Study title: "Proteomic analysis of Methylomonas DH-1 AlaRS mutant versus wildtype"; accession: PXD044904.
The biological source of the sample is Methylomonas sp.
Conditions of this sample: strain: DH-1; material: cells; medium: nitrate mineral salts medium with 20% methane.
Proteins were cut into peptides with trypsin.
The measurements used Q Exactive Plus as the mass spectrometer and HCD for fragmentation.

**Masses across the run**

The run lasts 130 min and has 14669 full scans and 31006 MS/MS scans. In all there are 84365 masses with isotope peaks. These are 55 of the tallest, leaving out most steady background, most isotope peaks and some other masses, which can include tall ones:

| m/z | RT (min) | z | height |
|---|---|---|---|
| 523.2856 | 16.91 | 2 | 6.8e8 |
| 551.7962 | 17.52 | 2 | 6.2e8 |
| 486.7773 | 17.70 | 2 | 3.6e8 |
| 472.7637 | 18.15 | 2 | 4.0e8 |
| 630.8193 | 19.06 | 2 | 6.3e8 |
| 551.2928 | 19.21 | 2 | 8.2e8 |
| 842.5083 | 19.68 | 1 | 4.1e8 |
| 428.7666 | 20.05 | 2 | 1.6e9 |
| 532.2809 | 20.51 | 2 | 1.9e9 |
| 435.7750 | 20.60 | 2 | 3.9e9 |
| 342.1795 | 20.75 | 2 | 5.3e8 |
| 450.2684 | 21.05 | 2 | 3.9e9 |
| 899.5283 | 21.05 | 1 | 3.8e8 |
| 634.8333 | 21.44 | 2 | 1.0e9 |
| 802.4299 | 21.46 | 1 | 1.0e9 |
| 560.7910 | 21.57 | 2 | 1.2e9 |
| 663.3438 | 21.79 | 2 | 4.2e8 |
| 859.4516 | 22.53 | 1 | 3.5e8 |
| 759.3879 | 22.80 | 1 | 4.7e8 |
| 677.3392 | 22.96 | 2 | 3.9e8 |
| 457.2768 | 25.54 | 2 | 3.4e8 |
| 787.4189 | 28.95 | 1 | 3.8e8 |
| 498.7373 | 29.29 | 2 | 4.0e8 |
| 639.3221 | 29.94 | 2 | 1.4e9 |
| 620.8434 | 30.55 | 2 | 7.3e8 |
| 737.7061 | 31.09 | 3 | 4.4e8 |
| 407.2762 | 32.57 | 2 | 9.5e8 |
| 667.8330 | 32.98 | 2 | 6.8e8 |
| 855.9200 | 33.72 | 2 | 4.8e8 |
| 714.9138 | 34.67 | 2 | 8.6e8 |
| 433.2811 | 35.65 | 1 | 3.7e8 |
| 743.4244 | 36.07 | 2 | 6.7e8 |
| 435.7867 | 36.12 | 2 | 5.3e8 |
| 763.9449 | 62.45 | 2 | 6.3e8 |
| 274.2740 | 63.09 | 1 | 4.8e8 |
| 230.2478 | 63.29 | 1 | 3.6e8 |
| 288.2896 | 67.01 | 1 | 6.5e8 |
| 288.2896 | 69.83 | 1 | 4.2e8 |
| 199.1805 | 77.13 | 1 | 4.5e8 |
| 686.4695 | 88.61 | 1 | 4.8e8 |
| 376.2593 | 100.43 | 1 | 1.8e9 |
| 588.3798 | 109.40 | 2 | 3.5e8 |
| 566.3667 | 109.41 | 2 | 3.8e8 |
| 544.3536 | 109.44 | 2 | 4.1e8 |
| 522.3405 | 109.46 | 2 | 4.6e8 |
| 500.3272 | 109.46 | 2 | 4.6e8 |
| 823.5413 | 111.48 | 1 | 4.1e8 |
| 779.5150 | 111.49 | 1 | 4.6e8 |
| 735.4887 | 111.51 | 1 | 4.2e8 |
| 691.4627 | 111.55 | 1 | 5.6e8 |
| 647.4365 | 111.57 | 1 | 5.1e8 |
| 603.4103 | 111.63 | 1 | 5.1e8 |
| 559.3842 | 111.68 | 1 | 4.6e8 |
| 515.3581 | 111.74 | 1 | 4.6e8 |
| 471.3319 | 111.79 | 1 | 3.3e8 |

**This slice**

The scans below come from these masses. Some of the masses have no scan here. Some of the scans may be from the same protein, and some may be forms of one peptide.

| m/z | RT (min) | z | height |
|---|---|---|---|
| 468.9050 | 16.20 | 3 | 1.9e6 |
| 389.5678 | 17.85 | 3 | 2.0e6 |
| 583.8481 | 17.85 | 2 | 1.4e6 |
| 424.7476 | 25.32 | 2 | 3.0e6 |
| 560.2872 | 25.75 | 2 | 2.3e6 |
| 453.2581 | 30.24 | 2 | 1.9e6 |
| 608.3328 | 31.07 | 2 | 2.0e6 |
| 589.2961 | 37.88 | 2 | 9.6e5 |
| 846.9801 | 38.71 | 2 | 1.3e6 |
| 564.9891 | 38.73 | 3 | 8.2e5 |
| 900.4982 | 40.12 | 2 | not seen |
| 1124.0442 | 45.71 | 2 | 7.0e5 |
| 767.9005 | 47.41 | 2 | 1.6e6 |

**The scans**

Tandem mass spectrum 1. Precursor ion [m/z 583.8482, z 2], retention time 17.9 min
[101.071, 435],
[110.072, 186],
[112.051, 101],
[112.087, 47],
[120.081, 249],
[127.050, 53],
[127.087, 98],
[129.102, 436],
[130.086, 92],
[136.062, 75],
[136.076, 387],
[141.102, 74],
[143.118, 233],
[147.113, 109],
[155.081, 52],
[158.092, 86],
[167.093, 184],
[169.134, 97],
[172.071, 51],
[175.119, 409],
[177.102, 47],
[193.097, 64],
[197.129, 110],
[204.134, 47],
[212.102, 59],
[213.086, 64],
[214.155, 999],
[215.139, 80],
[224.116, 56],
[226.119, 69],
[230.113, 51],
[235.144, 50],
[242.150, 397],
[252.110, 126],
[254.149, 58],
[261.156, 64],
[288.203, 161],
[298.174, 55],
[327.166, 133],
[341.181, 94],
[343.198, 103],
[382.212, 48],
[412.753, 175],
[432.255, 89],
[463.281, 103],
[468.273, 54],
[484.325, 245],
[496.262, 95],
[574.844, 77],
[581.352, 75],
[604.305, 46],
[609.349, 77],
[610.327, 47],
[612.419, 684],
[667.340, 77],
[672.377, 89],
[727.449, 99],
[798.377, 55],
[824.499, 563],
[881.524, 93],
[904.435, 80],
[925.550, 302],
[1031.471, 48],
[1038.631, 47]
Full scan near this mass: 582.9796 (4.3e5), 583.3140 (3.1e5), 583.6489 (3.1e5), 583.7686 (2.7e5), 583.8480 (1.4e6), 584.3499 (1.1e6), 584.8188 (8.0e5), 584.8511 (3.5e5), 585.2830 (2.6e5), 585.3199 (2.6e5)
Interpretation: [Carbamidomethyl]-ALTPDKPVLR, 0.85
Explained peaks: y1 at 175.12, y2 at 288.20, y4 at 484.33, y5 at 612.42, y6 at 727.45, y7 at 824.50, y7++ at 412.75, y8 at 925.55, y8++ at 463.28, y9 at 1038.63, b2 at 242.15, b3 at 343.20, y1-NH3 at 158.09, a1 at 101.07, a2 at 214.16, prec-H2O++ at 574.84, internal-PV-CO at 169.13, internal-PV at 197.13, internal-PD at 213.09, internal-LT at 215.14, internal-PDK at 341.18, imm(R-NH3) at 112.09

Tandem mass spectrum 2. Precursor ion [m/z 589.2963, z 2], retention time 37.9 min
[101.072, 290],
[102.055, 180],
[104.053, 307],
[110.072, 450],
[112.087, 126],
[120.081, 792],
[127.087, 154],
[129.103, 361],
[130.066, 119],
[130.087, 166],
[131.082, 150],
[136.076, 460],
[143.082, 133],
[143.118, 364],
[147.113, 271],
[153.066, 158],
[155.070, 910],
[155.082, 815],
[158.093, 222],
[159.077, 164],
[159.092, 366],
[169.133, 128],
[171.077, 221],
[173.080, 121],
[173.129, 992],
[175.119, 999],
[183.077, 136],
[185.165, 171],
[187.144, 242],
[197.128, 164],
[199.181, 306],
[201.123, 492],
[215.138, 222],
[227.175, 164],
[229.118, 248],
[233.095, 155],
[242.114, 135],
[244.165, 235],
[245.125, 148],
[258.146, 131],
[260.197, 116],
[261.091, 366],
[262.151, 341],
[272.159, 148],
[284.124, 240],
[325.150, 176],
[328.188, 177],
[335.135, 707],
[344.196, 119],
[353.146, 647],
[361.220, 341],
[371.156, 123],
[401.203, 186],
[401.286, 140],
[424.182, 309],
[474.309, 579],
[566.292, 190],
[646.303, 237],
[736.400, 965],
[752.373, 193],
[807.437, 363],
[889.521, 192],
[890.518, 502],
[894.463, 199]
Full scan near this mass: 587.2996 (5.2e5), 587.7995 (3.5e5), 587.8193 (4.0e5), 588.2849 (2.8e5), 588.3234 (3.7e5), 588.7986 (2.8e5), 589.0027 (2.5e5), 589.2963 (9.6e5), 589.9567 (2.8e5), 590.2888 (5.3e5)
Interpretation: [Gln->pyro-Glu]-QATSAFDIVSR, 0.99
Explained peaks: y1 at 175.12, y2 at 262.15, y3 at 361.22, y6 at 736.40, y7 at 807.44, y8 at 894.46, b2 at 183.08, b3 at 284.12, b4 at 371.16, y1-NH3 at 158.09, y2-NH3 at 245.13, y3-NH3 at 344.20, b4-H2O at 353.15, b5-H2O at 424.18, a2 at 155.08, internal-DIV at 328.19, imm(Q) at 101.07, imm(R-NH3) at 112.09, imm(F) at 120.08

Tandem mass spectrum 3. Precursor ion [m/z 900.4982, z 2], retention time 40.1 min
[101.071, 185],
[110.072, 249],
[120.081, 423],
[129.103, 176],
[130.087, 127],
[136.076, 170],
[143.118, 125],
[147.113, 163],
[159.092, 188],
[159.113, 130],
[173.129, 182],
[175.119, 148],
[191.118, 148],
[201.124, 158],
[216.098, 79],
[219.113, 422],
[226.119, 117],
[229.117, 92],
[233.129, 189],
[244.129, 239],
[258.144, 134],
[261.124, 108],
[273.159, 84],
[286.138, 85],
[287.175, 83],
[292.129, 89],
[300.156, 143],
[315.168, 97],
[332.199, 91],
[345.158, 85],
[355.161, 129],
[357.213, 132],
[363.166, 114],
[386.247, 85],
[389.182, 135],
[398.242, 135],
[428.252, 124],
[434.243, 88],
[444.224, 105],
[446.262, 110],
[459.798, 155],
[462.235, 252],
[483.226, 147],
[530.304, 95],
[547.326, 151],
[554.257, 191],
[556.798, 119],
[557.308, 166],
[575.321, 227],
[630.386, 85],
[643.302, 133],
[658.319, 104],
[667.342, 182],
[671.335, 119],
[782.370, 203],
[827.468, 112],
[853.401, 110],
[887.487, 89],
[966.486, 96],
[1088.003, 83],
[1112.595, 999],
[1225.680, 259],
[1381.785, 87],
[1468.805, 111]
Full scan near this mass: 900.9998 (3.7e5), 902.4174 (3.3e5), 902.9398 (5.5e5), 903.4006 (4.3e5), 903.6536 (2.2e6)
Interpretation: FAISGVLPQEQAIDAIK, 0.99
Explained peaks: y1 at 147.11, y4 at 446.26, y6 at 630.39, y8 at 887.49, y10 at 1112.60, y10++ at 556.80, y11 at 1225.68, y13 at 1381.79, y14 at 1468.81, b2 at 219.11, b3 at 332.20, b6 at 575.32, y1-H2O at 129.10, y1-NH3 at 130.09, y4-H2O at 428.25, b6-H2O at 557.31, a2 at 191.12, a6 at 547.33, internal-SGV-H2O at 226.12, internal-SGV at 244.13, internal-ISG at 258.14, internal-AID at 300.16, internal-PQE at 355.16, internal-ISGV at 357.21, internal-PQEQA at 554.26, internal-PQEQAI at 667.34, imm(Q) at 101.07, imm(F) at 120.08

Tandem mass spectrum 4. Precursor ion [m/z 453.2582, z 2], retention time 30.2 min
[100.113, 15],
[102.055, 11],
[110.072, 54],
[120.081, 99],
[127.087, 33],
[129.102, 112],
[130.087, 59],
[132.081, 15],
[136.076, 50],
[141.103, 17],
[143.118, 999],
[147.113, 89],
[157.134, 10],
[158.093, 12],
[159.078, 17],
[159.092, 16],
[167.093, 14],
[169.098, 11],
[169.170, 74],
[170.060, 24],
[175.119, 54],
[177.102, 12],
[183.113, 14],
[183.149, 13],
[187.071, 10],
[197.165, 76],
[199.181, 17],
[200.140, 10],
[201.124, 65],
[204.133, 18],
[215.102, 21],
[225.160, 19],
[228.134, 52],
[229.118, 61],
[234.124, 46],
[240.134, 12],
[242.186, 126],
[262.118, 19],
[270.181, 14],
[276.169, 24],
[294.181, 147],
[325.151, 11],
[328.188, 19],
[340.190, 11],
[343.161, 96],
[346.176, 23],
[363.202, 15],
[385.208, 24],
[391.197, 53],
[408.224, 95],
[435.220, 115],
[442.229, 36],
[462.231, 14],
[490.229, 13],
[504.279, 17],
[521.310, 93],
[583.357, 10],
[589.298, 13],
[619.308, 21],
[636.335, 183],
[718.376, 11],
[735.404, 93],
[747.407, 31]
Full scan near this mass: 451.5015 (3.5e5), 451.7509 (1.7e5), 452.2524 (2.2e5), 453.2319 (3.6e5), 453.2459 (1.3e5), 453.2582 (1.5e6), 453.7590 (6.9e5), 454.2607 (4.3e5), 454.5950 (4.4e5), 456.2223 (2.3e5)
Interpretation: [Carbamidomethyl]-IVDLNFK, 0.90
Explained peaks: y1 at 147.11, y2 at 294.18, y3 at 408.22, y4 at 521.31, y5 at 636.34, y6 at 735.40, b2 at 270.18, b3 at 385.21, y1-H2O at 129.10, y1-NH3 at 130.09, y2-H2O at 276.17, y3-NH3 at 391.20, y4-NH3 at 504.28, y5-NH3 at 619.31, y6-NH3 at 718.38, a1 at 143.12, a2 at 242.19, internal-LN-CO at 200.14, internal-DL-CO at 201.12, internal-VD at 215.10, internal-LN at 228.13, internal-DL at 229.12, internal-NF-CO at 234.12, internal-NF at 262.12, internal-VDL at 328.19, internal-DLN at 343.16, internal-VDLN at 442.23, internal-DLNF at 490.23, imm(F) at 120.08

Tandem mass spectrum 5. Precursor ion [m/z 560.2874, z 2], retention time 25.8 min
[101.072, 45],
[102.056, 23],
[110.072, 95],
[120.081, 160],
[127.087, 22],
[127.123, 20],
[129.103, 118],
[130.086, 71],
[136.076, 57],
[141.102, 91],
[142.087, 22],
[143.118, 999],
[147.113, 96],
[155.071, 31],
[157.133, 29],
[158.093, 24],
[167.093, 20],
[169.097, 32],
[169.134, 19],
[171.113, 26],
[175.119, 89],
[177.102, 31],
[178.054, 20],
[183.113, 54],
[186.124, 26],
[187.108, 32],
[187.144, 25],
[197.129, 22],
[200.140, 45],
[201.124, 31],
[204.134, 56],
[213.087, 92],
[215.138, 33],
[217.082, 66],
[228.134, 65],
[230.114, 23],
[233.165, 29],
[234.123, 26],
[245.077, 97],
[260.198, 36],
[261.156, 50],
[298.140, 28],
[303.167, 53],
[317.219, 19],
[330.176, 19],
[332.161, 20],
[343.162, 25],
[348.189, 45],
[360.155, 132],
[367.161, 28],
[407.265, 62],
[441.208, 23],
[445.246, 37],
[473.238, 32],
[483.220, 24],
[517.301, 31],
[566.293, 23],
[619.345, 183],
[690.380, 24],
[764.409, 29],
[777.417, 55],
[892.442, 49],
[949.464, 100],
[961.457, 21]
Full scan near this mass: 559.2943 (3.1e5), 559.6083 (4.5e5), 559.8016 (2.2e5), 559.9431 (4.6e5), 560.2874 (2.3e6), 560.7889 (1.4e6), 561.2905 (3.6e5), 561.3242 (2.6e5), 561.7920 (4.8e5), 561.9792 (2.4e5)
Interpretation: [Carbamidomethyl]-IGDSAPDFIK, 0.85
Explained peaks: y1 at 147.11, y2 at 260.20, y3 at 407.27, y5 at 619.35, y6 at 690.38, y7 at 777.42, y8 at 892.44, y9 at 949.46, b1 at 171.11, b2 at 228.13, b3 at 343.16, y1-H2O at 129.10, y1-NH3 at 130.09, b5-H2O at 483.22, a1 at 143.12, a2 at 200.14, internal-AP-CO at 141.10, internal-AP at 169.10, internal-PD at 213.09, internal-PDF at 360.16, internal-PDFI at 473.24, imm(F) at 120.08

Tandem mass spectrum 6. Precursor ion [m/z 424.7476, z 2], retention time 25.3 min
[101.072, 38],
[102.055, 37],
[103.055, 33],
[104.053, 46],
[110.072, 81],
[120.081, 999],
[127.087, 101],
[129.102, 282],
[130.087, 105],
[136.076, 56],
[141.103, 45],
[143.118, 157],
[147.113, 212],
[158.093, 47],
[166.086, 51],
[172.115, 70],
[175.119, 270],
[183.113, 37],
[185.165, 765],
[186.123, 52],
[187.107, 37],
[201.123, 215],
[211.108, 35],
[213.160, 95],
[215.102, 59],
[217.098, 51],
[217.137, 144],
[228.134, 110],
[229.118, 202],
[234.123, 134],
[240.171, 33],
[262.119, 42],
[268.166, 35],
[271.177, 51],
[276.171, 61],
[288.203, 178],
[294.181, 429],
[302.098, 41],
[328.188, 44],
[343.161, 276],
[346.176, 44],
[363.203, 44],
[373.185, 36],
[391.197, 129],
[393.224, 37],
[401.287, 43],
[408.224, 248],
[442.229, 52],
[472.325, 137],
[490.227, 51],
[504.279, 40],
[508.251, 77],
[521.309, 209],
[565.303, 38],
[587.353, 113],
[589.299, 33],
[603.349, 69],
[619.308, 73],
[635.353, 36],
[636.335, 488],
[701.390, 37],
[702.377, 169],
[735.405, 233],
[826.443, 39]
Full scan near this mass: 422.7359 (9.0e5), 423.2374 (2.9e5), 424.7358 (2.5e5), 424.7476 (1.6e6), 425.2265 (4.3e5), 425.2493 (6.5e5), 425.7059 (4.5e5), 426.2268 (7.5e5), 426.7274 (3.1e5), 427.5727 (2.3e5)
Compared with scan 4, this peptide measures about 57.02 Da lighter. Recurring here: scan 4's y1, y2, y3, y4, y5 and y6. Moved by the same mass: that scan's b2 to 213.16, b3 to 328.19.
Interpretation: IVDLNFK, 0.95
Explained peaks: y1 at 147.11, y2 at 294.18, y3 at 408.22, y4 at 521.31, y5 at 636.34, y6 at 735.41, b2 at 213.16, b3 at 328.19, b6 at 702.38, y1-H2O at 129.10, y1-NH3 at 130.09, y2-H2O at 276.17, y3-NH3 at 391.20, y4-NH3 at 504.28, y5-NH3 at 619.31, a2 at 185.17, internal-VD-CO at 187.11, internal-DL-CO at 201.12, internal-VD at 215.10, internal-LN at 228.13, internal-DL at 229.12, internal-NF-CO at 234.12, internal-NF at 262.12, internal-DLN at 343.16, internal-VDLN at 442.23, internal-DLNF at 490.23, imm(F) at 120.08

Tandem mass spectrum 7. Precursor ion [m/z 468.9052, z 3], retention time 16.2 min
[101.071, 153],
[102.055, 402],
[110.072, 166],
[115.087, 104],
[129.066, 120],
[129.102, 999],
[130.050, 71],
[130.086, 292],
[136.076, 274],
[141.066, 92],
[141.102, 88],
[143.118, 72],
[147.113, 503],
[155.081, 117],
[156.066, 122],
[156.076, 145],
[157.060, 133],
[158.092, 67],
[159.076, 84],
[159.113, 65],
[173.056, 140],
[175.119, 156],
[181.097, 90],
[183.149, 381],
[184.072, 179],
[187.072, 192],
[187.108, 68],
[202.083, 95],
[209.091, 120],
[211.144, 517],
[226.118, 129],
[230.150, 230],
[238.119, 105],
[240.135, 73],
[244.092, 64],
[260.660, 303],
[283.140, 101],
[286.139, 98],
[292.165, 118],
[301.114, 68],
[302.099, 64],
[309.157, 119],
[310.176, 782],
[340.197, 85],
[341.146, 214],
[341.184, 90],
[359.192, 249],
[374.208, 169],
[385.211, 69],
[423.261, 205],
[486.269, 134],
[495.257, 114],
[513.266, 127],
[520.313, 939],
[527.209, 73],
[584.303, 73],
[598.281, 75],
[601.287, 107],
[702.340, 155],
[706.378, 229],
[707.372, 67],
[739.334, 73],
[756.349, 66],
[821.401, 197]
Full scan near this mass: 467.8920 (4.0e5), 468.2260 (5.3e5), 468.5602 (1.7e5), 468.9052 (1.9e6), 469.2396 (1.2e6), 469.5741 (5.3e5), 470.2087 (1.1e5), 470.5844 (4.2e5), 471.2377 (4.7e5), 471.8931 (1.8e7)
Interpretation: TKEPGADGEPLYK, 0.99
Explained peaks: y1 at 147.11, y2 at 310.18, y3 at 423.26, y4 at 520.31, y4++ at 260.66, y6 at 706.38, y7 at 821.40, b2 at 230.15, b3 at 359.19, b5 at 513.27, b6 at 584.30, b8 at 756.35, y1-H2O at 129.10, y1-NH3 at 130.09, y2-H2O at 292.17, b3-H2O at 341.18, b5-H2O at 495.26, internal-GA-CO at 101.07, internal-GA at 129.07, internal-PG at 155.08, internal-AD-CO at 159.08, internal-DG at 173.06, internal-PL-CO at 183.15, internal-AD at 187.07, internal-PL at 211.14, internal-PGA at 226.12, internal-GAD at 244.09, internal-GADG at 301.11, internal-DGE at 302.10, internal-PGAD at 341.15, internal-PLY at 374.21, internal-PGADGE at 527.21, imm(E) at 102.06, imm(Y) at 136.08

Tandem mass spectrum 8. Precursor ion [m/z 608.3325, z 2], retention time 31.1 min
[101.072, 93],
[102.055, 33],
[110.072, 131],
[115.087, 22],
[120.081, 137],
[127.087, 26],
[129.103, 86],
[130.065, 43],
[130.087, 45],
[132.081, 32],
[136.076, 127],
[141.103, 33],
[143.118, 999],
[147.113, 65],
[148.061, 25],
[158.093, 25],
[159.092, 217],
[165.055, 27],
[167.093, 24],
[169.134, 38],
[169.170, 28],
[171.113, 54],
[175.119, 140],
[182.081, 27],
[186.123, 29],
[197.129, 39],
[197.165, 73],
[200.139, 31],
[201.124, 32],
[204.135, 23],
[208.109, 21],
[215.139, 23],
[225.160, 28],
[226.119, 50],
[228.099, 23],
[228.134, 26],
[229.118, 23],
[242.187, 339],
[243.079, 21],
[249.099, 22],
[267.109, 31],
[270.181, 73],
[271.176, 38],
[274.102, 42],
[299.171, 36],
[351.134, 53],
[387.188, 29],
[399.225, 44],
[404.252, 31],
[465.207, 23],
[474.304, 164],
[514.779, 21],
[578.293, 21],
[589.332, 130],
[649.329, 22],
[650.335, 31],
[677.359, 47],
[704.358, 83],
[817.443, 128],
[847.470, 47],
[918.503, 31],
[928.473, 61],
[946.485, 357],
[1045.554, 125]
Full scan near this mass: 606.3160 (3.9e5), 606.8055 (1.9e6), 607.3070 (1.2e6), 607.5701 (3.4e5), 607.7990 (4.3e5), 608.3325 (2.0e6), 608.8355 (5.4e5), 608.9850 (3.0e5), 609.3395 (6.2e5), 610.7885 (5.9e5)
Interpretation: [Carbamidomethyl]-IVEIDDSVIR, 0.90
Explained peaks: y1 at 175.12, y4 at 474.30, y5 at 589.33, y6 at 704.36, y7 at 817.44, y8 at 946.49, y9 at 1045.55, b1 at 171.11, b2 at 270.18, b3 at 399.23, y1-NH3 at 158.09, y2-NH3 at 271.18, a1 at 143.12, a2 at 242.19, internal-VE-CO at 201.12, internal-VE at 229.12, imm(E) at 102.06

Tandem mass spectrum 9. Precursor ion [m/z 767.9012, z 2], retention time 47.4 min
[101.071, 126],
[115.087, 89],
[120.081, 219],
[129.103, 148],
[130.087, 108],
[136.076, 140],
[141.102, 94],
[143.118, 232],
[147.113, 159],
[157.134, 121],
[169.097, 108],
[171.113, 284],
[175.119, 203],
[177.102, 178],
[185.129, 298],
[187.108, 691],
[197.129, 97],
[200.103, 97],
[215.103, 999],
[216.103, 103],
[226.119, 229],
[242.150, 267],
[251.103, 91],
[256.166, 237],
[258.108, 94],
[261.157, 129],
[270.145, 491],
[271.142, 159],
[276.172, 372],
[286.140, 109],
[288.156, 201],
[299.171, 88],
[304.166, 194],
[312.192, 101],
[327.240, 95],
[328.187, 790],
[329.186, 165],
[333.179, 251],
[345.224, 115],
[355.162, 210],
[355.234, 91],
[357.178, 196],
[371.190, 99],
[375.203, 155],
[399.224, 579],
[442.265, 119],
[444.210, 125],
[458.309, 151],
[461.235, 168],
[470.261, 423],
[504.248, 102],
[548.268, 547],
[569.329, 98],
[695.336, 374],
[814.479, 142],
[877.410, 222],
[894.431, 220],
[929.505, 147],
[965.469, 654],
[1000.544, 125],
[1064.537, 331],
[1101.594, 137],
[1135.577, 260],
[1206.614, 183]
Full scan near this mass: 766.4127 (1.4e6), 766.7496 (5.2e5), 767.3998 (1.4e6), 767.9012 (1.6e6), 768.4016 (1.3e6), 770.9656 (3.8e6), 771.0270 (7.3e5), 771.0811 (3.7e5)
Interpretation: DVLAAVAQAFSQGEK isolated at M+1, 0.99
Explained peaks: y1 at 147.11, y3 at 333.18, y4 at 461.24, y5 at 548.27, y6 at 695.34, y8 at 894.43, y9 at 965.47, y10 at 1064.54, y11 at 1135.58, y12 at 1206.61, b2 at 215.10, b3 at 328.19, b4 at 399.22, b5 at 470.26, b6 at 569.33, y1-H2O at 129.10, y1-NH3 at 130.09, y4-NH3 at 444.21, y8-NH3 at 877.41, a2 at 187.11, a5 at 442.27, internal-AV-CO at 143.12, internal-LA-CO at 157.13, internal-AV at 171.11, internal-LA at 185.13, internal-AQ at 200.10, internal-AAV at 242.15, internal-LAA at 256.17, internal-AQA at 271.14, internal-VAQ at 299.17, internal-VLAA at 355.23, imm(Q) at 101.07, imm(F) at 120.08

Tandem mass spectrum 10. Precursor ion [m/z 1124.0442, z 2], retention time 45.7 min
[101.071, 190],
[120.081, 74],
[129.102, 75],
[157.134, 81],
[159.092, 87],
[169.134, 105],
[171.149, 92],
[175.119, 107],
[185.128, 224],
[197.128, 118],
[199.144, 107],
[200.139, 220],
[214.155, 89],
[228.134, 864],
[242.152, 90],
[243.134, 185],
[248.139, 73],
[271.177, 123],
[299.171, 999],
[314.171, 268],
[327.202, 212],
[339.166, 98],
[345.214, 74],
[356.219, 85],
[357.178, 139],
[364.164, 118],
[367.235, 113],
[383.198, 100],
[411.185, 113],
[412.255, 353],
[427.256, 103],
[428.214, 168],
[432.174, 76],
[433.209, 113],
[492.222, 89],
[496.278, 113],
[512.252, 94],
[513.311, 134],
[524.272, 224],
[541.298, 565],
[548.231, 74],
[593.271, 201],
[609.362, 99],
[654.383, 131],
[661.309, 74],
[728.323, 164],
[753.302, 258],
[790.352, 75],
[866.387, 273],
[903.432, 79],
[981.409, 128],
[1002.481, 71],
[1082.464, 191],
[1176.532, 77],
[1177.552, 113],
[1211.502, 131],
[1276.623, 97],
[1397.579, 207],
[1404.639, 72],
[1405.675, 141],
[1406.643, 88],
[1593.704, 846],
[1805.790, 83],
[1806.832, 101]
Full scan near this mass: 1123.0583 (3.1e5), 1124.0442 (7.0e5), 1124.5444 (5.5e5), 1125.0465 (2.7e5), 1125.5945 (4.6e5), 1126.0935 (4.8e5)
Interpretation: NLALEIPVWETDLC[Carbamidomethyl]TQC[Carbamidomethyl]GK, 0.99
Explained peaks: y3 at 364.16, y4 at 492.22, y5 at 593.27, y6 at 753.30, y7 at 866.39, y8 at 981.41, y9 at 1082.46, y10 at 1211.50, y11 at 1397.58, y13 at 1593.70, b2 at 228.13, b3 at 299.17, b4 at 412.26, b5 at 541.30, b6 at 654.38, y1-H2O at 129.10, b5-NH3 at 524.27, a2 at 200.14, a3 at 271.18, internal-LA-CO at 157.13, internal-PV-CO at 169.13, internal-LA at 185.13, internal-PV at 197.13, internal-LE at 243.13, internal-ALE at 314.17, internal-LEI at 356.22, internal-LALE at 427.26, internal-PVWE at 512.25, internal-PVWETD at 728.32, imm(Q) at 101.07, imm(W) at 159.09

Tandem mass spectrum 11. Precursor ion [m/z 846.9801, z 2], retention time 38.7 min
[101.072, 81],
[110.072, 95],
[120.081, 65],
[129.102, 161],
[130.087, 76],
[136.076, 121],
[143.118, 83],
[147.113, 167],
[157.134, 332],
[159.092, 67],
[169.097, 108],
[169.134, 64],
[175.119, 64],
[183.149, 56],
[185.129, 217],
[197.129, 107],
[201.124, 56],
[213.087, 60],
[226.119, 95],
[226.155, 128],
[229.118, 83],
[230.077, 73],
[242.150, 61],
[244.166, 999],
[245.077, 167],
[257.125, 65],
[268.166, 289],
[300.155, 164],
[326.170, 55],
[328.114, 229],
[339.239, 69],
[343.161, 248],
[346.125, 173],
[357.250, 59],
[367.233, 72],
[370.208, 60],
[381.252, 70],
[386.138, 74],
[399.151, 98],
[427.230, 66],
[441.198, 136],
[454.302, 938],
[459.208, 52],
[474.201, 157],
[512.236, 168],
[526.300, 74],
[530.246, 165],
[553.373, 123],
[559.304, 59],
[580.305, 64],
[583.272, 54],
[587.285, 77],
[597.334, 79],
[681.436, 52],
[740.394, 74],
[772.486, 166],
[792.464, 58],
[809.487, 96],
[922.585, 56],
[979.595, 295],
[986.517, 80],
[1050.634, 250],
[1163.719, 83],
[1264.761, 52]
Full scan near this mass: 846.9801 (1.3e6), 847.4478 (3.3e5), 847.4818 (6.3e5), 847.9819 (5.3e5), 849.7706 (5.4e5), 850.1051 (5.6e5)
Interpretation: AIDETLAGLQQVPLPK, 0.99
Explained peaks: y1 at 147.11, y2 at 244.17, y3 at 357.25, y4 at 454.30, y5 at 553.37, y6 at 681.44, y7 at 809.49, y9 at 979.60, y10 at 1050.63, y11 at 1163.72, y12 at 1264.76, b2 at 185.13, b3 at 300.16, b5 at 530.25, y1-H2O at 129.10, y1-NH3 at 130.09, y2-H2O at 226.16, y3-H2O at 339.24, y7-NH3 at 792.46, b5-H2O at 512.24, a2 at 157.13, internal-VP-CO at 169.13, internal-VP at 197.13, internal-ID-CO at 201.12, internal-ID at 229.12, internal-LQ at 242.15, internal-DE at 245.08, internal-QQ at 257.13, internal-DET-H2O at 328.11, internal-DET at 346.13, internal-LQQ at 370.21, internal-GLQQ at 427.23, internal-IDET at 459.21, imm(Q) at 101.07

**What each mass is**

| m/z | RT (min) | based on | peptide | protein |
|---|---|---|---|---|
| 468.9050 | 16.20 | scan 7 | TKEPGADGEPLYK | Pyruvate-flavodoxin oxidoreductase (A0AA91DBL3) |
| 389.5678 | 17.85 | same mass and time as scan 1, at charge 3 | [Carbamidomethyl]-ALTPDKPVLR | Pyruvate-flavodoxin oxidoreductase (A0AA91DBL3) |
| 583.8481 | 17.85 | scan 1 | [Carbamidomethyl]-ALTPDKPVLR | Pyruvate-flavodoxin oxidoreductase (A0AA91DBL3) |
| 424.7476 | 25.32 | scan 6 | IVDLNFK | Pyruvate-flavodoxin oxidoreductase (A0AA91DBL3) |
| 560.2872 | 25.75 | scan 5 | [Carbamidomethyl]-IGDSAPDFIK | Pyruvate-flavodoxin oxidoreductase (A0AA91DBL3) |
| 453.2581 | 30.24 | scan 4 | [Carbamidomethyl]-IVDLNFK | Pyruvate-flavodoxin oxidoreductase (A0AA91DBL3) |
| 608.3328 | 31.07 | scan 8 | [Carbamidomethyl]-IVEIDDSVIR | Pyruvate-flavodoxin oxidoreductase (A0AA91DBL3) |
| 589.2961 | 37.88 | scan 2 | [Gln->pyro-Glu]-QATSAFDIVSR | Pyruvate-flavodoxin oxidoreductase (A0AA91DBL3) |
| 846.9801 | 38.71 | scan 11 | AIDETLAGLQQVPLPK | Pyruvate-flavodoxin oxidoreductase (A0AA91DBL3) |
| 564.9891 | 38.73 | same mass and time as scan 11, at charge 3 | AIDETLAGLQQVPLPK | Pyruvate-flavodoxin oxidoreductase (A0AA91DBL3) |
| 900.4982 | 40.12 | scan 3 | FAISGVLPQEQAIDAIK | Pyruvate-flavodoxin oxidoreductase (A0AA91DBL3) |
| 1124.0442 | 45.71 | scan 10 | NLALEIPVWETDLC[Carbamidomethyl]TQC[Carbamidomethyl]GK | Pyruvate-flavodoxin oxidoreductase (A0AA91DBL3) |
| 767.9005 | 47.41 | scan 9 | DVLAAVAQAFSQGEK isolated at M+1 | Pyruvate-flavodoxin oxidoreductase (A0AA91DBL3) |

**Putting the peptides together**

- Scans 1, 2, 3, 4, 5, 6, 7, 8, 9, 10 and 11: 10 peptides of Pyruvate-flavodoxin oxidoreductase (A1356_15075, A0AA91DBL3, Methylomonas koyamae). These scans cover residues 183-192, 207-216, 330-357, 576-592, 606-649 and 685-703 of its 1210 residues.